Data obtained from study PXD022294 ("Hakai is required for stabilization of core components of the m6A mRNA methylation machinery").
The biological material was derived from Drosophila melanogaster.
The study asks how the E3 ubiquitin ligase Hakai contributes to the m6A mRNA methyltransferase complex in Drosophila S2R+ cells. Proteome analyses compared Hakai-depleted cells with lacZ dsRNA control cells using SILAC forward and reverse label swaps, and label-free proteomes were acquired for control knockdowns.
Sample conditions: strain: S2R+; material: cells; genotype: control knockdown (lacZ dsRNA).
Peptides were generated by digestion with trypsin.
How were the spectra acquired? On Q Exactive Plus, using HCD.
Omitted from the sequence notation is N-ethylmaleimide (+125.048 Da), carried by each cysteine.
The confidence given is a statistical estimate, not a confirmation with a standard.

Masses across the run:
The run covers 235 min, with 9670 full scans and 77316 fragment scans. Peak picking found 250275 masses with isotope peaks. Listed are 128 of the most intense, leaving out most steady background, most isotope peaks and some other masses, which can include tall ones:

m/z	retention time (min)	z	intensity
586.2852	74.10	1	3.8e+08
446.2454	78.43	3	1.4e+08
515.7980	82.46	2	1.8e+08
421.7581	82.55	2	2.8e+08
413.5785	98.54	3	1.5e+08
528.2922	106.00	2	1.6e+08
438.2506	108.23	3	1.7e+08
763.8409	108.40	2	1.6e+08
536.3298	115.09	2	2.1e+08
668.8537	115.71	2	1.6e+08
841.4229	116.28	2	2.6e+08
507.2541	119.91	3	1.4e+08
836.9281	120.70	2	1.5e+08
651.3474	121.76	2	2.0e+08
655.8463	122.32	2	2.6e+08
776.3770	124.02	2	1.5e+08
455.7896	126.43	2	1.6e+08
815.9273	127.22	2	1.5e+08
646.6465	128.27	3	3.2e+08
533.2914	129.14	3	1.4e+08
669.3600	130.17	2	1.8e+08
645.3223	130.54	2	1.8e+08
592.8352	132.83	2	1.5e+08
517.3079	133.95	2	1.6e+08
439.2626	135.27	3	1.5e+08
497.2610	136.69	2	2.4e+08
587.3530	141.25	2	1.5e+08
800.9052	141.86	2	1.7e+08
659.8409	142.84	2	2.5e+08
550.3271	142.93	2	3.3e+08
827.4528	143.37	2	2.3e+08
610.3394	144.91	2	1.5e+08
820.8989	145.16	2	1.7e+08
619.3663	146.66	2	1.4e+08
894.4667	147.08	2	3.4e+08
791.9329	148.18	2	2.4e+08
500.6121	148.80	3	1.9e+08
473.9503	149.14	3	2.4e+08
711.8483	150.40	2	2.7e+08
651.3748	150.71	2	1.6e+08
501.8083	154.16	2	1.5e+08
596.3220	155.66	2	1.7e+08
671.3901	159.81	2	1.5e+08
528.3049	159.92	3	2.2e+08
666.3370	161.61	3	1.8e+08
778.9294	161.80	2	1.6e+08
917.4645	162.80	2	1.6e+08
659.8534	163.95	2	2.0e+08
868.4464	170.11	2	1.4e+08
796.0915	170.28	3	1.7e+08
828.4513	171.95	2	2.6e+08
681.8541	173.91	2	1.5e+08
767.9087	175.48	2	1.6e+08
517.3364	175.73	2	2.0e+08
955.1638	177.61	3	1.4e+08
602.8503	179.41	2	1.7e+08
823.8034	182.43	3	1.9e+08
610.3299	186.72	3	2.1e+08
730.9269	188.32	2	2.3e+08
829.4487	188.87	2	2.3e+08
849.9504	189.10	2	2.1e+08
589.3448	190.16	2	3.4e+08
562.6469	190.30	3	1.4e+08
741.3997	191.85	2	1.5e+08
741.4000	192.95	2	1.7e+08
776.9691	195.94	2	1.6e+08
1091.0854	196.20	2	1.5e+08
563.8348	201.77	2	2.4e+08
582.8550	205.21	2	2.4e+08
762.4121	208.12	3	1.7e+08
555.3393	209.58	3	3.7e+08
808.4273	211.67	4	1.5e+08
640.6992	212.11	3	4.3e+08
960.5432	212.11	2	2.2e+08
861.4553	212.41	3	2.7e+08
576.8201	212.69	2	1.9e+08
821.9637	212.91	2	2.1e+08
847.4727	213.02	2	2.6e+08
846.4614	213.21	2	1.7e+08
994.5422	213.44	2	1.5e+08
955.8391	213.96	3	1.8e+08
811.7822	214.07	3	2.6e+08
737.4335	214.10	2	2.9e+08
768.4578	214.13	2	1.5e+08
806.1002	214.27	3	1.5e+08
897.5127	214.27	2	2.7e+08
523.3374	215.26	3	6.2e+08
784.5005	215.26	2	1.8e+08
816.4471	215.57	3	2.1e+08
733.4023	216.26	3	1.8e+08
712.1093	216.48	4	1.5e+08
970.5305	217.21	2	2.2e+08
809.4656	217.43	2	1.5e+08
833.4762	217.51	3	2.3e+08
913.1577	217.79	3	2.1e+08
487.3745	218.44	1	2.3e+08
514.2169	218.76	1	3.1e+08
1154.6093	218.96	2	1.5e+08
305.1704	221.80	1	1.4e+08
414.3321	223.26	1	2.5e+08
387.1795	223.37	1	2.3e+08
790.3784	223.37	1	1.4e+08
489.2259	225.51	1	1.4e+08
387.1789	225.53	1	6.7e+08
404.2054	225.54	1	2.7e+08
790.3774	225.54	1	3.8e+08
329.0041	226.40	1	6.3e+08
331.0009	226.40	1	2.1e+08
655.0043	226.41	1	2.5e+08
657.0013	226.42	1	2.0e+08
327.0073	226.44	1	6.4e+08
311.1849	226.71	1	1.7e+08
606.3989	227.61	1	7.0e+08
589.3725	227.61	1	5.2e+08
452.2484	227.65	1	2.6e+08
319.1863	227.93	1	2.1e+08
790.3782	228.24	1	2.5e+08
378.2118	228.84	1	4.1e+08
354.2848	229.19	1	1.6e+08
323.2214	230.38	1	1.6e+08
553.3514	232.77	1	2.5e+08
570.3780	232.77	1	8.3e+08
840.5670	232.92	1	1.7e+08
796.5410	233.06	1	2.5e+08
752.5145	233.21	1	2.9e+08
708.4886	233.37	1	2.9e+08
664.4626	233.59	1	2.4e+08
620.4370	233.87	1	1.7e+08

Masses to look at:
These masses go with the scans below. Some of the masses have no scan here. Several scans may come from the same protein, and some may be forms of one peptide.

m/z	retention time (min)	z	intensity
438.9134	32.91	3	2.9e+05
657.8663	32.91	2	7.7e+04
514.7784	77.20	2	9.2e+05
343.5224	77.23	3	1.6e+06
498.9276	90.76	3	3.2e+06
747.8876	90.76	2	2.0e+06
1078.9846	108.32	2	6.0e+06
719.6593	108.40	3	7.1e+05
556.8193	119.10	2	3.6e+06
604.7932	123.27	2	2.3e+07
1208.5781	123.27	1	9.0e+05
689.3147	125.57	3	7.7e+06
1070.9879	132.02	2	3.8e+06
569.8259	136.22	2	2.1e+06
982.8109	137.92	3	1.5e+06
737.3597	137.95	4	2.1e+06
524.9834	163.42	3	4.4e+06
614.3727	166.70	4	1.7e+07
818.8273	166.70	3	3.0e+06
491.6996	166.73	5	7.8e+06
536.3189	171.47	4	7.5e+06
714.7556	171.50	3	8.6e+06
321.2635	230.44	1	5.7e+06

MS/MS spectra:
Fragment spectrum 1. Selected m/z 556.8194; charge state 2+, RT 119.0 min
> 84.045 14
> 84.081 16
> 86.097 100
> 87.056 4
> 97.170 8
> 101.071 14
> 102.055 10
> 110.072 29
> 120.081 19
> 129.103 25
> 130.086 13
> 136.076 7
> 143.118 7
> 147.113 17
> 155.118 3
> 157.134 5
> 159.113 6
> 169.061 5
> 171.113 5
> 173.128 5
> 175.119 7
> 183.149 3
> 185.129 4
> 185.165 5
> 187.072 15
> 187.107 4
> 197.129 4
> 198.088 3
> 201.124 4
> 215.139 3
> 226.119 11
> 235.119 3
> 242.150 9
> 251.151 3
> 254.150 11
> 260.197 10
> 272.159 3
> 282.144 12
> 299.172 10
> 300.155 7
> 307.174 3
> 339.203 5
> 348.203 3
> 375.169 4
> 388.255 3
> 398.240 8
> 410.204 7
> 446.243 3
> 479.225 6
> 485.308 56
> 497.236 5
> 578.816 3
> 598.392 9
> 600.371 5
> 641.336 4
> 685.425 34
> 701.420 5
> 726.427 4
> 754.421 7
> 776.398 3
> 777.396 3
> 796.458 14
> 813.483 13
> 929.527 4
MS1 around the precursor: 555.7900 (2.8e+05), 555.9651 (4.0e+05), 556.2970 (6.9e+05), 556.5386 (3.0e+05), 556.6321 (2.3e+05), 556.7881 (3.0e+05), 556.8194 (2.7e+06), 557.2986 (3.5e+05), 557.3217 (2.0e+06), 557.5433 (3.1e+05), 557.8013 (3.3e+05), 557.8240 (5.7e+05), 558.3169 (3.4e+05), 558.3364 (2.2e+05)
Plausible peptides:
1. EGLQSLPQLK: 99%
Marked peaks: y(1) = 147.113; y(2) = 260.197; y(3) = 388.255; y(4) = 485.308; y(5) = 598.392; y(6) = 685.425; y(7) = 813.483; b(2) = 187.072; b(3) = 300.155; y(1)-H2O = 129.103; y(1)-NH3 = 130.086; y(7)-NH3 = 796.458; y(7)-H2O^2 = 398.240; b(2)-H2O = 169.061; b(3)-H2O = 282.144; b(4)-H2O = 410.204; b(5)-H2O = 497.236; a(1) = 102.055; a(3) = 272.159; int(GL-CO) = 143.118; int(GL) = 171.113; int(SL-CO) = 173.128; int(SL) = 201.124; int(PQ) = 226.119; int(LQ) = 242.150; int(GLQ) = 299.172; int(LPQ) = 339.203; imm(E-H2O) = 84.045; imm(K-NH3) = 84.081; imm(L/I) = 86.097; imm(Q) = 101.071

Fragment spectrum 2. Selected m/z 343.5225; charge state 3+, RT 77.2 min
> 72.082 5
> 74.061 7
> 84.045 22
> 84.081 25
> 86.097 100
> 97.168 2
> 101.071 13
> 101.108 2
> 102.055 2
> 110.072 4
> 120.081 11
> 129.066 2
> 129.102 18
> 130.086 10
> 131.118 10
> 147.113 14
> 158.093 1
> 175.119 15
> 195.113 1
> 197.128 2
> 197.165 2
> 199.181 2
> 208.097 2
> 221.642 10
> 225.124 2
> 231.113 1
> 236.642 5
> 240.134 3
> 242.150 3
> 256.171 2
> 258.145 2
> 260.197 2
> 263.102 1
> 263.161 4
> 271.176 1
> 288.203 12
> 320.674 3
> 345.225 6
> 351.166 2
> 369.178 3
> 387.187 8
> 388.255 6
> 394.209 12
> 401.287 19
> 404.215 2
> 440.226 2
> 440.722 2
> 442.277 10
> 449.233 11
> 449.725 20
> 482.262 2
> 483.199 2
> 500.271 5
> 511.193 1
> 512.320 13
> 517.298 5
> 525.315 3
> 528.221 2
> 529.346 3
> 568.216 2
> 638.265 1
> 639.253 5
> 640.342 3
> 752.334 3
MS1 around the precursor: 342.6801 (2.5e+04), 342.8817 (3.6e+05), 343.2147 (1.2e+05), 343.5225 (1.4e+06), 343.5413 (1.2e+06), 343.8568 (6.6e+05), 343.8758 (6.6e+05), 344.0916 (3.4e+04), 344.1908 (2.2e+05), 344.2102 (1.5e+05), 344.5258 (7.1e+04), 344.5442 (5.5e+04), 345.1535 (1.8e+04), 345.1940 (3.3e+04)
Plausible peptides:
1. LQFDHGALK: 99%
Marked peaks: y(1) = 147.113; y(1)^2 = 74.061; y(2) = 260.197; y(4) = 388.255; y(5) = 525.315; y(5)^2 = 263.161; y(6) = 640.342; y(6)^2 = 320.674; y(7)^2 = 394.209; b(2) = 242.150; y(1)-H2O = 129.102; y(1)-NH3 = 130.086; y(8)-H2O^2 = 449.233; y(8)-NH3^2 = 449.725; b(2)-NH3 = 225.124; b(7)-NH3 = 752.334; int(GA) = 129.066; int(FD) = 263.102; int(QFDH) = 528.221; imm(Q-NH3) = 84.045; imm(K-NH3) = 84.081; imm(L/I) = 86.097; imm(Q) = 101.071; imm(K) = 101.108; imm(H) = 110.072; imm(F) = 120.081
Another precursor seems to contribute: KEEIQLIR (3+), giving y(1) = 175.119; b(2) = 258.145; y(2) = 288.203; b(3) = 387.187; y(3) = 401.287; b(4) = 500.271; y(4) = 529.346

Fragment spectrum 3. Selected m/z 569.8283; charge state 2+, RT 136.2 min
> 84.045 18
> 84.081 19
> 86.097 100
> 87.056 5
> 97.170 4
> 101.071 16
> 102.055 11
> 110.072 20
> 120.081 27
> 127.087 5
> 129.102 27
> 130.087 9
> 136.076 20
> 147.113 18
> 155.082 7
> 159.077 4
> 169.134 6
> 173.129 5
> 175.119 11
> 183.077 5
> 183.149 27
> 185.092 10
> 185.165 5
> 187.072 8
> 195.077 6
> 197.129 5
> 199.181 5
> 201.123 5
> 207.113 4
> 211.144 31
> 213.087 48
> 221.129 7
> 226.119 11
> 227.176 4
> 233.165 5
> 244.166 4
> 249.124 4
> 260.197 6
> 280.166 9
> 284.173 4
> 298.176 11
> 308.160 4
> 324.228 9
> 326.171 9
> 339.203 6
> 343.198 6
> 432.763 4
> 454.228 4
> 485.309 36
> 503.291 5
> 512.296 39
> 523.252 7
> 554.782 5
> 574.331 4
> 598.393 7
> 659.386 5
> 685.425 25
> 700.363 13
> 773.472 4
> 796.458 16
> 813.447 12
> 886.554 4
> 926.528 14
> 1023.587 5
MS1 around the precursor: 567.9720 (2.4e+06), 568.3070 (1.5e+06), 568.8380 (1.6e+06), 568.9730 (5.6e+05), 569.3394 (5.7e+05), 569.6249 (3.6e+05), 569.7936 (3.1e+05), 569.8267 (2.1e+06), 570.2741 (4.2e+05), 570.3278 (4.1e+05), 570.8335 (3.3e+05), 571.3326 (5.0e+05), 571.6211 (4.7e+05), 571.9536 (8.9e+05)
Compared with scan 1, the neutral mass is about 26.02 Da heavier. Shared peaks include that scan's y(1), y(2), y(4), y(5) and y(6). Moved by the same mass: that scan's b(2) to 213.087, b(3) to 326.171.
Plausible peptides:
1. [+26.0157]-EGLQSLPQLK: 85%
Marked peaks: y(1) = 147.113; y(2) = 260.197; y(4) = 485.309; y(5) = 598.393; y(6) = 685.425; b(2) = 213.087; b(3) = 326.171; b(4) = 454.228; y(1)-H2O = 129.102; y(1)-NH3 = 130.087; y(7)-NH3 = 796.458; b(2)-H2O = 195.077; b(3)-H2O = 308.160; b(5)-H2O = 523.252; a(2) = 185.092; a(3) = 298.176; int(LPQ) = 339.203; imm(E-H2O) = 84.045; imm(K-NH3) = 84.081; imm(L/I) = 86.097; imm(Q) = 101.071; imm(E) = 102.055

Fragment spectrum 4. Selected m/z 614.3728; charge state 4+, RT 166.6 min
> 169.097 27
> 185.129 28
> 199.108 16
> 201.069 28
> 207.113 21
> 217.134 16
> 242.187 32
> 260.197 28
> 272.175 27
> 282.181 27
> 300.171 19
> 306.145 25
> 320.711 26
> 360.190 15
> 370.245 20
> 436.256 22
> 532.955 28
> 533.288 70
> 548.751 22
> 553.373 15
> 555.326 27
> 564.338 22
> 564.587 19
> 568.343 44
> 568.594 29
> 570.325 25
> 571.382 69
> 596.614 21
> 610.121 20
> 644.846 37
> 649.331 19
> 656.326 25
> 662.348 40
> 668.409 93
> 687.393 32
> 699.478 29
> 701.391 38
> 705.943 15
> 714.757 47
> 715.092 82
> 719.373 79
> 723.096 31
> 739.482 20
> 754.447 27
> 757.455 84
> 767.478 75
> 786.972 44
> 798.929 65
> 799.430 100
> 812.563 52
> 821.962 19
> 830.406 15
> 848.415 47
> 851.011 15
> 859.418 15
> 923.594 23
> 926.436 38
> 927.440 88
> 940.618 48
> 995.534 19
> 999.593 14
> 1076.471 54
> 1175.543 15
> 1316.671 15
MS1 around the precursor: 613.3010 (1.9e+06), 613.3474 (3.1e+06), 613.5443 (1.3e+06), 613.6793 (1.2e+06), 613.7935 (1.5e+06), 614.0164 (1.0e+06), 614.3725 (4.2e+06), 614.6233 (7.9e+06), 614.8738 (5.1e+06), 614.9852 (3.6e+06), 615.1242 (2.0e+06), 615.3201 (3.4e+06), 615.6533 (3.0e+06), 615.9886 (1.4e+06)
Plausible peptides:
1. ALKAEQIKYENLLQLKPTILK: 99%
Marked peaks: y(2) = 260.197; y(5) = 571.382; y(6) = 699.478; y(7) = 812.563; y(8) = 940.618; y(13)^2 = 786.972; y(18)^3 = 714.757; y(19)^3 = 757.455; y(19)^4 = 568.343; y(20)^4 = 596.614; b(2) = 185.129; b(7) = 754.447; b(11)^2 = 644.846; b(12)^2 = 701.391; b(14)^2 = 821.962; y(2)-H2O = 242.187; y(5)-H2O = 553.373; y(8)-NH3 = 923.594; precursor-NH3^4 = 610.121; int(QIK) = 370.245; y(19)^4 isotope = 568.594; y(18)^3 isotope = 715.092
Another precursor seems to contribute: GLREVLVCEGPEAFAK (3+), giving y(4) = 436.256; b(5) = 555.326; y(6) = 662.348; b(6) = 668.409; y(7) = 719.373; b(7) = 767.478; y(8) = 848.415; b(8) = 995.534; y(9) = 1076.471; y(10) = 1175.543

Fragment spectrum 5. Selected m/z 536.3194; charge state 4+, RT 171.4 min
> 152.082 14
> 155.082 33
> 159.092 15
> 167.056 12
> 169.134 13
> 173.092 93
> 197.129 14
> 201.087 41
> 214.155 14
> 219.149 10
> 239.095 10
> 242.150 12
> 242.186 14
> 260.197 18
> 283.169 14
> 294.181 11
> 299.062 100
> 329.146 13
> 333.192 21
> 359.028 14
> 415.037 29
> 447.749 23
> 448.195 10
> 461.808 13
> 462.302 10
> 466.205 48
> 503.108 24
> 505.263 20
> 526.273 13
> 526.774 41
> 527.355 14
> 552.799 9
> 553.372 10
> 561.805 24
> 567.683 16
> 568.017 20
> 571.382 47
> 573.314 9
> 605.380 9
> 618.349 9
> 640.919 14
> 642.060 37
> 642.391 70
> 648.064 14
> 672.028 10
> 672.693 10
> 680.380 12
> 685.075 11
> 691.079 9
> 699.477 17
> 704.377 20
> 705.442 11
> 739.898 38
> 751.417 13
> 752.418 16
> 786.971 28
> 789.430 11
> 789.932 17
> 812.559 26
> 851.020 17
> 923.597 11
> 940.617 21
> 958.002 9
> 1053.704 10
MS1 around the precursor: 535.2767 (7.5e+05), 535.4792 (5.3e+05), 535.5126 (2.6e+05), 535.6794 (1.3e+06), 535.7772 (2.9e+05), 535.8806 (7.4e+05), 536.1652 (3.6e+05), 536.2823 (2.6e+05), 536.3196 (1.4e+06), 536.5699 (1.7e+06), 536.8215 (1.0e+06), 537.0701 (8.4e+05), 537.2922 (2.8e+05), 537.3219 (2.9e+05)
Compared with scan 4, the neutral mass is about 312.21 Da lighter. The peaks in common include scan 4's y(2), y(5), y(6), y(7), y(8) and y(13)^2.
Plausible peptides:
1. AEQIKYENLLQLKPTILK: 99%
Marked peaks: y(2) = 260.197; y(5) = 571.382; y(6) = 699.477; y(7) = 812.559; y(8) = 940.617; y(9) = 1053.704; y(9)^2 = 527.355; y(11)^2 = 640.919; y(12)^2 = 705.442; y(13)^2 = 786.971; y(14)^2 = 851.020; y(14)^3 = 567.683; y(15)^3 = 605.380; y(16)^3 = 648.064; y(17)^3 = 691.079; b(2) = 201.087; b(3) = 329.146; y(2)-H2O = 242.186; y(5)-H2O = 553.372; y(8)-NH3 = 923.597; y(8)-H2O^2 = 461.808; y(8)-NH3^2 = 462.302; a(2) = 173.092; y(14)^3 isotope = 568.017

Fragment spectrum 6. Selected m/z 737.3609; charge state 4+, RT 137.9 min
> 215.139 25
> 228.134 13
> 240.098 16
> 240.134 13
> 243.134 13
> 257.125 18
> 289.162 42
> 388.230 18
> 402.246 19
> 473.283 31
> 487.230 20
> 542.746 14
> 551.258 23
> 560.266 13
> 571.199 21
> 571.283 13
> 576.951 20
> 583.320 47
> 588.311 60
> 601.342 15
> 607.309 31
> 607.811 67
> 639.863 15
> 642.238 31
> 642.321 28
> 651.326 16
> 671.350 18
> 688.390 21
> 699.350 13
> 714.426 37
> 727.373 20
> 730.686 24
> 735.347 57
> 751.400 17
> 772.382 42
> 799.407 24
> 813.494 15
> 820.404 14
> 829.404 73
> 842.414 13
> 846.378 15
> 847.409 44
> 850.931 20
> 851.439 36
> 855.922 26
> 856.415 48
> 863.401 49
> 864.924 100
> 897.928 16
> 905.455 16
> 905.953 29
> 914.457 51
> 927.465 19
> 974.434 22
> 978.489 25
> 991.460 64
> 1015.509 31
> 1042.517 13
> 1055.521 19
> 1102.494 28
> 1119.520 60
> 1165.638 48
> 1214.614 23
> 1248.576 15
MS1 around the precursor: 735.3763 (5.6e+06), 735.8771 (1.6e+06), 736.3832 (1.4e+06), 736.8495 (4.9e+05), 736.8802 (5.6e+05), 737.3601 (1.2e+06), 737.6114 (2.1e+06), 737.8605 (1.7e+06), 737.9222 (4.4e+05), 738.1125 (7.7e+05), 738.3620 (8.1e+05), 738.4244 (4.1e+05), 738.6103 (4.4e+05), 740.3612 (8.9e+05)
Plausible peptides:
1. ELETERKELESAQNAVQQQM[+15.9949]DALNR: 99%
Marked peaks: y(2) = 289.162; y(3) = 402.246; y(4) = 473.283; y(5) = 588.311; y(6) = 735.347; y(7) = 863.401; y(8) = 991.460; y(9) = 1119.520; y(9)^2 = 560.266; b(2) = 243.134; b(8) = 1015.509; b(13)^2 = 772.382; b(14)^2 = 829.404; b(15)^2 = 864.924; b(15)^3 = 576.951; b(16)^2 = 914.457; b(17)^2 = 978.489; b(18)^2 = 1042.517; y(5)-NH3 = 571.283; y(6)-CH4SO = 671.350; y(7)-CH4SO = 799.407; y(7)-NH3 = 846.378; y(8)-CH4SO = 927.465; y(8)-NH3 = 974.434; y(8)-H2O^2 = 487.230; y(9)-CH4SO = 1055.521; y(9)-NH3 = 1102.494; y(9)-H2O^2 = 551.258; b(12)-H2O^2 = 699.350; b(14)-H2O^2 = 820.404; b(15)-H2O^2 = 855.922; b(15)-NH3^2 = 856.415; b(16)-H2O^2 = 905.455; b(16)-NH3^2 = 905.953; a(2) = 215.139; int(VQ) = 228.134; int(QQ) = 257.125

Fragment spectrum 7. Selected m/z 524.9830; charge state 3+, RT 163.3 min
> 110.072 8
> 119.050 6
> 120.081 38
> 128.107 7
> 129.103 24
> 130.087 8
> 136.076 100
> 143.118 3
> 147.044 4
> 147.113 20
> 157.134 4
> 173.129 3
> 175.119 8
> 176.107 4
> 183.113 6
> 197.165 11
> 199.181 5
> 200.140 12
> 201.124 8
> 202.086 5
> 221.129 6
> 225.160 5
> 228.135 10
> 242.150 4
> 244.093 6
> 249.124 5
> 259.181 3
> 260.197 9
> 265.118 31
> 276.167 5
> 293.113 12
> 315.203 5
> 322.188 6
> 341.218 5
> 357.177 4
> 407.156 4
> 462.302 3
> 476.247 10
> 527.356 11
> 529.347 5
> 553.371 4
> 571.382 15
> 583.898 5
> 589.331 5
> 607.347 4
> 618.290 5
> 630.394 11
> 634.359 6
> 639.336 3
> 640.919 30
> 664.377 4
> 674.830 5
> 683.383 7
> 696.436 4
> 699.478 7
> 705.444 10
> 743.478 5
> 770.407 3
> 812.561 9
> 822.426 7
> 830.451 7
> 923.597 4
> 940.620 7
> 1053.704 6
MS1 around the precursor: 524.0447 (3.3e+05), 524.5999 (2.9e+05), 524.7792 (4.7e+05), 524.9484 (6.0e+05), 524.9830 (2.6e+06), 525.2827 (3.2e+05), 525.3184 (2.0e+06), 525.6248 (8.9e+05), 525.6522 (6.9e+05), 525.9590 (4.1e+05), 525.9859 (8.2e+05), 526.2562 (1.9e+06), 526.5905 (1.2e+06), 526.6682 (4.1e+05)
Compared with scan 5, the neutral mass is about 569.32 Da lighter. The peaks in common include that scan's y(5), y(6), y(7), y(8), y(9), y(9)^2, y(11)^2 and y(12)^2.
Plausible peptides:
1. YENLLQLKPTILK: 99%
Marked peaks: y(1) = 147.113; y(2) = 260.197; y(5) = 571.382; y(6) = 699.478; y(7) = 812.561; y(8) = 940.620; y(9) = 1053.704; y(9)^2 = 527.356; y(10)^2 = 583.898; y(11)^2 = 640.919; y(12)^2 = 705.444; b(2) = 293.113; b(3) = 407.156; y(1)-H2O = 129.103; y(1)-NH3 = 130.087; y(5)-H2O = 553.371; y(8)-NH3 = 923.597; y(8)-NH3^2 = 462.302; y(12)-H2O^2 = 696.436; a(2) = 265.118; int(NL-CO) = 200.140; int(NL) = 228.135; int(LQ) = 242.150; int(EN) = 244.093; int(NLL) = 341.218; int(ENL) = 357.177; imm(Y) = 136.076

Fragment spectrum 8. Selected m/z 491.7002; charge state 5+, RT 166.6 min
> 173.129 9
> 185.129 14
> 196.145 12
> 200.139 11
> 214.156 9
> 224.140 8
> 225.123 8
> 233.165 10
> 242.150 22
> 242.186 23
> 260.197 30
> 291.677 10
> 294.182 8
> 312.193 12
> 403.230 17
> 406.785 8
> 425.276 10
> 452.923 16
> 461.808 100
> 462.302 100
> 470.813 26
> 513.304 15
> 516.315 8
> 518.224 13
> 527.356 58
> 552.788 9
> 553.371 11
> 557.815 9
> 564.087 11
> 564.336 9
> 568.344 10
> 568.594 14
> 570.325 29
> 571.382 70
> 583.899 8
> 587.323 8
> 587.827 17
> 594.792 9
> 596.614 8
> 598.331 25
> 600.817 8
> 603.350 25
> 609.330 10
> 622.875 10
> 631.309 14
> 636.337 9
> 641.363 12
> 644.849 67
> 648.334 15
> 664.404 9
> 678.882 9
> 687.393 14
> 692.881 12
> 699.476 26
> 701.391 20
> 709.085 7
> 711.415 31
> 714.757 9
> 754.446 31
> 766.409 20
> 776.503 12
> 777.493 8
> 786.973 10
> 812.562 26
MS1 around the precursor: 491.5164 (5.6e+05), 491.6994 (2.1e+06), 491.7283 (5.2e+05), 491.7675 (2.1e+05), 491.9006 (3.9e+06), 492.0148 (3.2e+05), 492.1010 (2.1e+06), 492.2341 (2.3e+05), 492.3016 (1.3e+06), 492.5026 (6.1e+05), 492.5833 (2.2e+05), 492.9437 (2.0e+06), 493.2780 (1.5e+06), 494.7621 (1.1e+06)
The same neutral mass as scan 4, at another charge and at about the same time. The peaks in common include scan 4's b(11)^2, b(12)^2, y(2), y(5), y(6), y(7), y(13)^2 and y(18)^3.
Plausible peptides:
1. ALKAEQIKYENLLQLKPTILK: 99%
Marked peaks: y(2) = 260.197; y(5) = 571.382; y(6) = 699.476; y(7) = 812.562; y(7)^2 = 406.785; y(8)^2 = 470.813; y(9)^2 = 527.356; y(10)^2 = 583.899; y(13)^2 = 786.973; y(18)^3 = 714.757; b(2) = 185.129; b(5) = 513.304; b(6) = 641.363; b(7) = 754.446; b(10)^2 = 587.827; b(11)^2 = 644.849; b(12)^2 = 701.391; y(2)-H2O = 242.186; y(5)-H2O = 553.371; y(8)-H2O^2 = 461.808; y(8)-NH3^2 = 462.302; b(11)-NH3^2 = 636.337; b(12)-NH3^2 = 692.881; int(KA) = 200.139; int(QI-CO) = 214.156; int(QI) = 242.150; int(PTI-H2O) = 294.182; int(PTI) = 312.193; int(PTIL) = 425.276

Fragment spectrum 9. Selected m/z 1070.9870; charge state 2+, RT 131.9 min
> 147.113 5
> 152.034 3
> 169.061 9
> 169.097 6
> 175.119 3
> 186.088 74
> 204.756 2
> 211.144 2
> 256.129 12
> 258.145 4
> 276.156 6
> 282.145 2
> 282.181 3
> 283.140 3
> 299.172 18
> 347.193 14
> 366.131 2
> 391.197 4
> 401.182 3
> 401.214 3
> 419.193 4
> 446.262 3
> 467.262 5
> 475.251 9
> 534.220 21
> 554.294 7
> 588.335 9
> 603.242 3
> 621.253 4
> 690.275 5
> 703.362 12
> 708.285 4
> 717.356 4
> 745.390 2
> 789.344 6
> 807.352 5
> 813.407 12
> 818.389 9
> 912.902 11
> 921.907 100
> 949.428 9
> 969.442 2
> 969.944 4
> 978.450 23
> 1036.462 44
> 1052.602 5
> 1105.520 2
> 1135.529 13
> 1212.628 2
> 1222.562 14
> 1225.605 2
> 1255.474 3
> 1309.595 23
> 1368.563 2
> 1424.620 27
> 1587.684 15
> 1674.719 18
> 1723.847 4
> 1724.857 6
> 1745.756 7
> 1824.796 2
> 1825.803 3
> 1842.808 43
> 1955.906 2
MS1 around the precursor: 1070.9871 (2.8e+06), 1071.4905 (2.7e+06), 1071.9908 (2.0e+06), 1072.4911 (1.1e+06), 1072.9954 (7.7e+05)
Plausible peptides:
1. GQLPASYDSSVSMDDLQAEK: 99%
Marked peaks: y(1) = 147.113; y(2) = 276.156; y(3) = 347.193; y(4) = 475.251; y(5) = 588.335; y(6) = 703.362; y(7) = 818.389; y(8) = 949.428; y(9) = 1036.462; y(10) = 1135.529; y(11) = 1222.562; y(12) = 1309.595; y(13) = 1424.620; y(14) = 1587.684; y(15) = 1674.719; y(16) = 1745.756; y(17) = 1842.808; y(17)^2 = 921.907; y(18) = 1955.906; y(18)^2 = 978.450; b(2) = 186.088; b(3) = 299.172; b(5) = 467.262; b(6) = 554.294; b(7) = 717.356; b(11) = 1105.520; y(2)-H2O = 258.145; y(17)-H2O = 1824.796; y(17)-H2O^2 = 912.902; y(18)-H2O^2 = 969.442; y(18)-NH3^2 = 969.944; b(2)-NH3 = 169.061; b(3)-NH3 = 282.145; int(PA) = 169.097; int(LP) = 211.144; int(PAS) = 256.129; int(LPA) = 282.181; int(SYD) = 366.131; int(PASY) = 419.193; int(PASYD) = 534.220; int(PASYDS) = 621.253; y(17)-H2O isotope = 1825.803

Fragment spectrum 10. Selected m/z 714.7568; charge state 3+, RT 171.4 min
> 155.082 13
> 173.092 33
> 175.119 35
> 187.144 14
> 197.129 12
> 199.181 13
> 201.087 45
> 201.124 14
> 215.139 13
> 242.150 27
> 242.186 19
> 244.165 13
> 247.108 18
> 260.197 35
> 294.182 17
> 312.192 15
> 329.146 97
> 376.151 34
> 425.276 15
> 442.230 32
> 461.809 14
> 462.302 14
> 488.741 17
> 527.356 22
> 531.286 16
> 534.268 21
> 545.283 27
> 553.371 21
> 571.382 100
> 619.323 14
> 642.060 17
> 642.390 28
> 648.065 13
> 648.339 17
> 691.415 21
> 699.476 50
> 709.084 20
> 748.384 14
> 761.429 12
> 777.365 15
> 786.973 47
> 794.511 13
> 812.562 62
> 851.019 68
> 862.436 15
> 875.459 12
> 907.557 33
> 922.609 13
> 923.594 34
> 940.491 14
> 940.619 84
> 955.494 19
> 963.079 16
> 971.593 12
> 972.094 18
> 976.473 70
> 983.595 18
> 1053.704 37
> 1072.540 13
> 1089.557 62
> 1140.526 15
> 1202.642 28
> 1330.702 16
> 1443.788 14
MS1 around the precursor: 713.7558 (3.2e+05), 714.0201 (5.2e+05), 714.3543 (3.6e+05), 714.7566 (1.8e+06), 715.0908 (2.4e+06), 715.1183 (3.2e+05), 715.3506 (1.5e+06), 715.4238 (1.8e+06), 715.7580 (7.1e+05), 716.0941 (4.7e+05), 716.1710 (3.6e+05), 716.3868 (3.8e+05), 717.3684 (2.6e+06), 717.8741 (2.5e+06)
Same neutral mass as scan 5, at another charge and at about the same time. Shared peaks include that scan's y(6), y(7), y(8), y(9), y(9)^2, y(13)^2, y(14)^2 and y(16)^3.
Plausible peptides:
1. AEQIKYENLLQLKPTILK: 99%
Marked peaks: y(2) = 260.197; y(3)^2 = 187.144; y(5) = 571.382; y(6) = 699.476; y(7) = 812.562; y(8) = 940.619; y(9) = 1053.704; y(9)^2 = 527.356; y(13)^2 = 786.973; y(14)^2 = 851.019; y(15)^2 = 907.557; y(16)^2 = 971.593; y(16)^3 = 648.065; b(2) = 201.087; b(3) = 329.146; b(4) = 442.230; b(7) = 862.436; b(8) = 976.473; b(8)^2 = 488.741; b(9) = 1089.557; b(9)^2 = 545.283; b(10) = 1202.642; b(11) = 1330.702; b(12) = 1443.788; y(2)-H2O = 242.186; y(5)-H2O = 553.371; y(8)-H2O = 922.609; y(8)-NH3 = 923.594; y(8)-H2O^2 = 461.809; y(8)-NH3^2 = 462.302; y(16)-NH3^2 = 963.079; b(9)-NH3 = 1072.540; a(2) = 173.092; precursor-NH3^3 = 709.084; int(TI-H2O) = 197.129; int(TI) = 215.139; int(QI) = 242.150; int(PTI-H2O) = 294.182; int(PTI) = 312.192; int(PTIL) = 425.276; y(16)^2 isotope = 972.094

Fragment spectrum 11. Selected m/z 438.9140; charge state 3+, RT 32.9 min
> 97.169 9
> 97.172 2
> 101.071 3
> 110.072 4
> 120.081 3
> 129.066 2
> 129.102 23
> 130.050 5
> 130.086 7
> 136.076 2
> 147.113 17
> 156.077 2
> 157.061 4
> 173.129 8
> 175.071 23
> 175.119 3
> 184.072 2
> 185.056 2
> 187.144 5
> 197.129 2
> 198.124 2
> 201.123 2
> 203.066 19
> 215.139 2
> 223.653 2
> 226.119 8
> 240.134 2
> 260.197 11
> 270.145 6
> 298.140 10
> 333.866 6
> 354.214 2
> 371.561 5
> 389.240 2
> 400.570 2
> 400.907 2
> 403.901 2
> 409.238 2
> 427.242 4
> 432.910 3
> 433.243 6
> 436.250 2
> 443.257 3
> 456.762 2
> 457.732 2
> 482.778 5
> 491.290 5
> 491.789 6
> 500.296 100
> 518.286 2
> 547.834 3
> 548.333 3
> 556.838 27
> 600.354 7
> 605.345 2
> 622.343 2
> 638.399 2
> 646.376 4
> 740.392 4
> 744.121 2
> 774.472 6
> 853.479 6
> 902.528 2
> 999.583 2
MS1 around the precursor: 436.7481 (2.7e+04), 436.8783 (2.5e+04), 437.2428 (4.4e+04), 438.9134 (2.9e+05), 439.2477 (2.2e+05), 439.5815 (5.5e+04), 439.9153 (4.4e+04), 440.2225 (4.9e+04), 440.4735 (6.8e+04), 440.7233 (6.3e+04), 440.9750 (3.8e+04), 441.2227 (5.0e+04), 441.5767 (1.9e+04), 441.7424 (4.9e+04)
Plausible peptides:
1. DSLPQKKEELK: 99%
Marked peaks: y(1) = 147.113; y(2) = 260.197; y(3) = 389.240; y(4) = 518.286; y(5) = 646.376; y(6) = 774.472; y(7) = 902.528; y(8) = 999.583; y(8)^2 = 500.296; y(8)^3 = 333.866; y(9)^2 = 556.838; y(9)^3 = 371.561; y(10)^2 = 600.354; y(10)^3 = 400.570; b(2) = 203.066; y(1)-H2O = 129.102; y(1)-NH3 = 130.086; y(7)-NH3^2 = 443.257; y(8)-H2O^2 = 491.290; y(9)-H2O^2 = 547.834; b(2)-H2O = 185.056; b(3)-H2O = 298.140; a(2) = 175.071; precursor-H2O^3 = 432.910; precursor-NH3^3 = 433.243; int(SL-CO) = 173.129; int(PQ-CO) = 198.124; int(SL) = 201.123; int(PQ) = 226.119; int(PQK) = 354.214; int(PQKKEE) = 740.392; imm(Q) = 101.071; y(10)^3 isotope = 400.907; y(8)-H2O^2 isotope = 491.789; y(9)-H2O^2 isotope = 548.333

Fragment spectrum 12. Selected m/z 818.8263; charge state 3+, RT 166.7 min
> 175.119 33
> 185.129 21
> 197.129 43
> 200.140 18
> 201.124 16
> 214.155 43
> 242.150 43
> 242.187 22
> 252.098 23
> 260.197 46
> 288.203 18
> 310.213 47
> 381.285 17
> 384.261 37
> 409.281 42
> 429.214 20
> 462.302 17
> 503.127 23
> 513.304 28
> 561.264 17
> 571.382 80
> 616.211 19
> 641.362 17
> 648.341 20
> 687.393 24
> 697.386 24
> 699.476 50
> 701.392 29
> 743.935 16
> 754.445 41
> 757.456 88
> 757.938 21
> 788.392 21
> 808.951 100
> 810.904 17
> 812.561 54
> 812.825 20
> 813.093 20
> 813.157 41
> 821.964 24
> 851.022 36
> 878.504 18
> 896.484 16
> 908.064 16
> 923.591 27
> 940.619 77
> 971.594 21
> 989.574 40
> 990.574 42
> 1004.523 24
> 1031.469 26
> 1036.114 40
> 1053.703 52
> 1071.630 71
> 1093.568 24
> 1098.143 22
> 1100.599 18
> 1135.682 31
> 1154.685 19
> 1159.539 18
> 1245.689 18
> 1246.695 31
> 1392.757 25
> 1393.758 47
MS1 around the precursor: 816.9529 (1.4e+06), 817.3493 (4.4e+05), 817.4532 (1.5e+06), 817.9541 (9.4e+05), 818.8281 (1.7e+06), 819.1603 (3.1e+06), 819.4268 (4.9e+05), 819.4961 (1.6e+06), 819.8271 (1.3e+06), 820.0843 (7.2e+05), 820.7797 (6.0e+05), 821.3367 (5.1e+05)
The same neutral mass as scan 4, in a different charge state and at about the same time. Shared peaks include that scan's b(12)^2, b(14)^2, y(2), y(5), y(6), y(7), y(8) and y(19)^3.
Plausible peptides:
1. ALKAEQIKYENLLQLKPTILK: 99%
Marked peaks: y(2) = 260.197; y(5) = 571.382; y(6) = 699.476; y(7) = 812.561; y(8) = 940.619; y(9) = 1053.703; y(14)^2 = 851.022; y(16)^2 = 971.594; y(17)^2 = 1036.114; y(18)^2 = 1071.630; y(19)^2 = 1135.682; y(19)^3 = 757.456; b(2) = 185.129; b(4) = 384.261; b(5) = 513.304; b(6) = 641.362; b(7) = 754.445; b(12)^2 = 701.392; b(13)^2 = 757.938; b(14)^2 = 821.964; b(15)^2 = 878.504; b(19)^2 = 1098.143; b(20)^2 = 1154.685; y(2)-H2O = 242.187; y(8)-NH3 = 923.591; y(8)-NH3^2 = 462.302; precursor-H2O^3 = 812.825; precursor-NH3^3 = 813.157; int(KA) = 200.140; int(QI-CO) = 214.155; int(QI) = 242.150

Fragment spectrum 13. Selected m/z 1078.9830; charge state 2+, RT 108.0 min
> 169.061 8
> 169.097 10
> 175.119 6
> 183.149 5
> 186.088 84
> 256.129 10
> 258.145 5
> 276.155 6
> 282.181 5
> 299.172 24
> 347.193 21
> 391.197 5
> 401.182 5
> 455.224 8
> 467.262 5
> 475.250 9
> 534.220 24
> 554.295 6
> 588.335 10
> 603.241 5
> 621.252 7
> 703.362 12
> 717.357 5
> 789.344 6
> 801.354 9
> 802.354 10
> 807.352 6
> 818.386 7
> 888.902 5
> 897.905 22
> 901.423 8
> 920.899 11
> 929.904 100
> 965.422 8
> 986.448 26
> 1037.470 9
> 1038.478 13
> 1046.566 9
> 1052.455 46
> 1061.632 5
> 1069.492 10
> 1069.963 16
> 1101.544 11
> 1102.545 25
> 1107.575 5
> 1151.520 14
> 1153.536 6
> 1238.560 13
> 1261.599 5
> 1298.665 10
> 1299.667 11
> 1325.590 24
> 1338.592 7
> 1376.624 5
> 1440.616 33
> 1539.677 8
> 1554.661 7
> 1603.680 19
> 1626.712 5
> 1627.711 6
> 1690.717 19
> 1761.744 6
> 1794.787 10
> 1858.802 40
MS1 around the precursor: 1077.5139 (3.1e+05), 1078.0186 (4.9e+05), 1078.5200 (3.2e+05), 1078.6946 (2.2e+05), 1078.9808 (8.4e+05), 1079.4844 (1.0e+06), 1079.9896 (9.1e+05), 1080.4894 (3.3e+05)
Compared with scan 9, the neutral mass is about 15.99 Da heavier. The peaks in common include that scan's b(6), b(7), y(2), y(3), y(4), y(5), y(6) and y(7). Shifted by that mass: that scan's y(8) to 965.422, y(9) to 1052.455, y(10) to 1151.520, y(11) to 1238.560, y(12) to 1325.590.
Plausible peptides:
1. GQLPASYDSSVSM[+15.9949]DDLQAEK: 99%
Marked peaks: y(2) = 276.155; y(3) = 347.193; y(4) = 475.250; y(5) = 588.335; y(6) = 703.362; y(7) = 818.386; y(8) = 965.422; y(9) = 1052.455; y(10) = 1151.520; y(11) = 1238.560; y(12) = 1325.590; y(13) = 1440.616; y(14) = 1603.680; y(15) = 1690.717; y(16) = 1761.744; y(17) = 1858.802; y(17)^2 = 929.904; y(18)^2 = 986.448; b(2) = 186.088; b(3) = 299.172; b(5) = 467.262; b(6) = 554.295; b(7) = 717.357; y(2)-H2O = 258.145; y(8)-CH4SO = 901.423; y(12)-CH4SO = 1261.599; y(13)-CH4SO = 1376.624; y(14)-CH4SO = 1539.677; y(15)-CH4SO = 1626.712; y(17)-CH4SO^2 = 897.905; y(17)-H2O^2 = 920.899; b(2)-NH3 = 169.061; int(PA) = 169.097; int(PAS) = 256.129; int(LPA) = 282.181; int(PASYD) = 534.220; int(PASYDS) = 621.252; y(15)-CH4SO isotope = 1627.711

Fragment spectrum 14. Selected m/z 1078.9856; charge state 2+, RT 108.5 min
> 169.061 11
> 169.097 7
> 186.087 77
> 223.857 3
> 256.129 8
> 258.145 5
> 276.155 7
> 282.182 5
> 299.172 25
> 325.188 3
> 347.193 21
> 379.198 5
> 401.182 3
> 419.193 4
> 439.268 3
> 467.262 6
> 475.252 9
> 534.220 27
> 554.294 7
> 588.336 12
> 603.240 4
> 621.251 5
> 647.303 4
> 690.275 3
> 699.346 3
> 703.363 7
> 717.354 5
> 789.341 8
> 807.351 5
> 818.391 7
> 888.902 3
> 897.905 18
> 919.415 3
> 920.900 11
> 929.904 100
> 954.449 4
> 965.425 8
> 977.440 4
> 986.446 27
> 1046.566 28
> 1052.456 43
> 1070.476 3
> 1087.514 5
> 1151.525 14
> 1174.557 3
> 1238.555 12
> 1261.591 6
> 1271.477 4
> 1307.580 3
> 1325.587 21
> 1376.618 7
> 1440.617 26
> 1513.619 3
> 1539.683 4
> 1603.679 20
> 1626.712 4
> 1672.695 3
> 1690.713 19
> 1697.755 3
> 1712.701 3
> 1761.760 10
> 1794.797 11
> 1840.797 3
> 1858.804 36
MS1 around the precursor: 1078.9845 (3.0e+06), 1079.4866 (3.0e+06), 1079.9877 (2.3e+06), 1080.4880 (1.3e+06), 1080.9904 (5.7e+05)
Same precursor as scan 13 and at about the same time. Shared peaks include that scan's y(12), y(13), y(14), y(15), y(16), y(17), y(17)^2 and y(18)^2.
Plausible peptides:
1. GQLPASYDSSVSM[+15.9949]DDLQAEK: 99%
Marked peaks: y(2) = 276.155; y(3) = 347.193; y(4) = 475.252; y(5) = 588.336; y(6) = 703.363; y(7) = 818.391; y(8) = 965.425; y(9) = 1052.456; y(10) = 1151.525; y(11) = 1238.555; y(12) = 1325.587; y(13) = 1440.617; y(14) = 1603.679; y(15) = 1690.713; y(16) = 1761.760; y(17) = 1858.804; y(17)^2 = 929.904; y(18)^2 = 986.446; b(2) = 186.087; b(3) = 299.172; b(5) = 467.262; b(6) = 554.294; b(7) = 717.354; b(9) = 919.415; y(2)-H2O = 258.145; y(11)-CH4SO = 1174.557; y(12)-CH4SO = 1261.591; y(12)-H2O = 1307.580; y(13)-CH4SO = 1376.618; y(14)-CH4SO = 1539.683; y(15)-CH4SO = 1626.712; y(15)-H2O = 1672.695; y(16)-CH4SO = 1697.755; y(17)-CH4SO = 1794.797; y(17)-H2O = 1840.797; y(17)-CH4SO^2 = 897.905; y(17)-H2O^2 = 920.900; y(18)-CH4SO^2 = 954.449; y(18)-H2O^2 = 977.440; b(2)-NH3 = 169.061; b(4)-NH3 = 379.198; b(7)-H2O = 699.346; b(11)-H2O = 1087.514; a(5) = 439.268; precursor-NH3^2 = 1070.476; int(PA) = 169.097; int(PAS) = 256.129; int(LPA) = 282.182; int(PASY) = 419.193; int(PASYD) = 534.220; int(PASYDS) = 621.251

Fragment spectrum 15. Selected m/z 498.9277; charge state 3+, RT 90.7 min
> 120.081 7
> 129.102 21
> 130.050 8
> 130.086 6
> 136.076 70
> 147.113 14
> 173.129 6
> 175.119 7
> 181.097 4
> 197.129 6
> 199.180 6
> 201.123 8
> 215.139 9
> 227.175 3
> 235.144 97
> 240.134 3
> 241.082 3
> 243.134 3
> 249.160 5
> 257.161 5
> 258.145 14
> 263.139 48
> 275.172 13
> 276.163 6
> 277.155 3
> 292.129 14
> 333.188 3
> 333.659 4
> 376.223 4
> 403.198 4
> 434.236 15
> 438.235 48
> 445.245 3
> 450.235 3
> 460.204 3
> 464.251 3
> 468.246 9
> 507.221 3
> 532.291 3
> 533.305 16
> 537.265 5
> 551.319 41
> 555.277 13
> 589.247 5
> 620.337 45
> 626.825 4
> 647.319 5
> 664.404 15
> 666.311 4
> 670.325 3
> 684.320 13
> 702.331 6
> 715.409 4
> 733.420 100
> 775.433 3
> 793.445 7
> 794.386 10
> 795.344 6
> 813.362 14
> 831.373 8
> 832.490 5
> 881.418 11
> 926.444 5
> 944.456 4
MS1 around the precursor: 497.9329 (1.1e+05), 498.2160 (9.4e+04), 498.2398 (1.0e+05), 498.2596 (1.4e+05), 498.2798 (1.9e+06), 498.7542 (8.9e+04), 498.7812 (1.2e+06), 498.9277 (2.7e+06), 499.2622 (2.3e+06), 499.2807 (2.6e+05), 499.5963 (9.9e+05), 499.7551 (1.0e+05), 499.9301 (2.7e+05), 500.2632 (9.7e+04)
Plausible peptides:
1. ELKDSEELIYQK: 99%
Marked peaks: y(1) = 147.113; y(2) = 275.172; y(3) = 438.235; y(4) = 551.319; y(4)^2 = 276.163; y(5) = 664.404; y(6) = 793.445; y(10)^2 = 626.825; b(2) = 243.134; b(6) = 702.331; b(7) = 831.373; b(8) = 944.456; y(1)-H2O = 129.102; y(1)-NH3 = 130.086; y(2)-H2O = 257.161; y(2)-NH3 = 258.145; y(6)-H2O = 775.433; b(4)-H2O = 468.246; b(5)-H2O = 555.277; b(6)-H2O = 684.320; b(7)-H2O = 813.362; b(8)-H2O = 926.444; a(2) = 215.139; int(KDSE) = 460.204; imm(Y) = 136.076
Another precursor seems to contribute: YVLSVTASR (2+), giving y(1) = 175.119; b(2) = 263.139; y(3) = 333.188; b(3) = 376.223; y(4) = 434.236; y(5) = 533.305; y(6) = 620.337; y(7) = 733.420; y(8) = 832.490

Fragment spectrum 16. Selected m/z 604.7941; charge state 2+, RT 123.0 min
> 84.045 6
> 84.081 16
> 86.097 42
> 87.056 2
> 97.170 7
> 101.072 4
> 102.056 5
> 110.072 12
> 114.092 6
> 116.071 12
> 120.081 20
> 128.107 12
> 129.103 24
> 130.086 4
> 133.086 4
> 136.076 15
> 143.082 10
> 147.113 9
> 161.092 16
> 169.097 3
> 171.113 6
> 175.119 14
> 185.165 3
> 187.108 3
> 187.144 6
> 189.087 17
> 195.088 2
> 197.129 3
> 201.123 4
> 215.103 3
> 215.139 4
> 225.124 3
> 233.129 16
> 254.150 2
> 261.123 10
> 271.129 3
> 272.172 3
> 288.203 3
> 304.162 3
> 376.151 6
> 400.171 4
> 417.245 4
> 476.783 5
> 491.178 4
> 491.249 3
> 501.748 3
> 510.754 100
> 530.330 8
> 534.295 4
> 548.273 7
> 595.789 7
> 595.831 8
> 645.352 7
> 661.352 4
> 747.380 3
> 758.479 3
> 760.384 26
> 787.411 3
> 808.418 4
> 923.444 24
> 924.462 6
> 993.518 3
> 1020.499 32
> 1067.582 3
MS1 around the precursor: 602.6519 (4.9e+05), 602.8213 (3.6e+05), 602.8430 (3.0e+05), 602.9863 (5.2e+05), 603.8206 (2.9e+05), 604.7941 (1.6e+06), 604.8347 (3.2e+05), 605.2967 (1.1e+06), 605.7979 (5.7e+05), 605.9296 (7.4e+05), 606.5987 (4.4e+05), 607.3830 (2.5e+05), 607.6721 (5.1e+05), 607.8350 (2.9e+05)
Plausible peptides:
1. STPYDDLLER: 99%
Marked peaks: y(1) = 175.119; y(2) = 304.162; y(3) = 417.245; y(4) = 530.330; y(5) = 645.352; y(6) = 760.384; y(7) = 923.444; y(8) = 1020.499; y(8)^2 = 510.754; b(2) = 189.087; y(8)-H2O^2 = 501.748; a(2) = 161.092; precursor-H2O^2 = 595.789; int(PY-CO) = 233.129; int(PY) = 261.123; int(PYD) = 376.151; int(PYDD) = 491.178; imm(E-H2O) = 84.045; imm(L/I) = 86.097; imm(E) = 102.056; imm(Y) = 136.076

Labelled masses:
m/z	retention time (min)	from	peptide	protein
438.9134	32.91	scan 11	DSLPQKKEELK	rad50
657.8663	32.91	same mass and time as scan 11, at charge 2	DSLPQKKEELK	rad50
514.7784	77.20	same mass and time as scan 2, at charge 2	LQFDHGALK	rad50
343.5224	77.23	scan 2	LQFDHGALK	rad50
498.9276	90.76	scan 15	ELKDSEELIYQK	rad50
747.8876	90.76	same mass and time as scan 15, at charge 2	ELKDSEELIYQK	rad50
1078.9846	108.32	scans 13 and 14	GQLPASYDSSVSM[+15.9949]DDLQAEK	rad50
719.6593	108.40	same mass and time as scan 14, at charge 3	GQLPASYDSSVSM[+15.9949]DDLQAEK	rad50
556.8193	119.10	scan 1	EGLQSLPQLK	rad50
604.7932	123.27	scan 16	STPYDDLLER	rad50
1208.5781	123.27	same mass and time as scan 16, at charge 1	STPYDDLLER	rad50
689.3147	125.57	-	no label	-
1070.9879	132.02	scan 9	GQLPASYDSSVSMDDLQAEK	rad50
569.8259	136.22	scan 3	[+26.0157]-EGLQSLPQLK	rad50
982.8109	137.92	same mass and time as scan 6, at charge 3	ELETERKELESAQNAVQQQM[+15.9949]DALNR	rad50
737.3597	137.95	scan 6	ELETERKELESAQNAVQQQM[+15.9949]DALNR	rad50
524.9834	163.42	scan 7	YENLLQLKPTILK	rad50
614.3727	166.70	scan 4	ALKAEQIKYENLLQLKPTILK	rad50
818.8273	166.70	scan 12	ALKAEQIKYENLLQLKPTILK	rad50
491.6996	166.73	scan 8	ALKAEQIKYENLLQLKPTILK	rad50
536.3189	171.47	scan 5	AEQIKYENLLQLKPTILK	rad50
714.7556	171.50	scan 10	AEQIKYENLLQLKPTILK	rad50
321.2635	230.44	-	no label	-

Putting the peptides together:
- Scans 1, 2, 3, 4, 5, 6, 7, 8, 9, 10, 11, 12, 13, 14, 15 and 16: 10 peptides of DNA repair protein RAD50 (rad50, Q9W252). These scans cover residues 631-642, 645-654, 662-670, 725-745, 751-761, 820-839, 845-869 and 886-895 of its 1318 residues.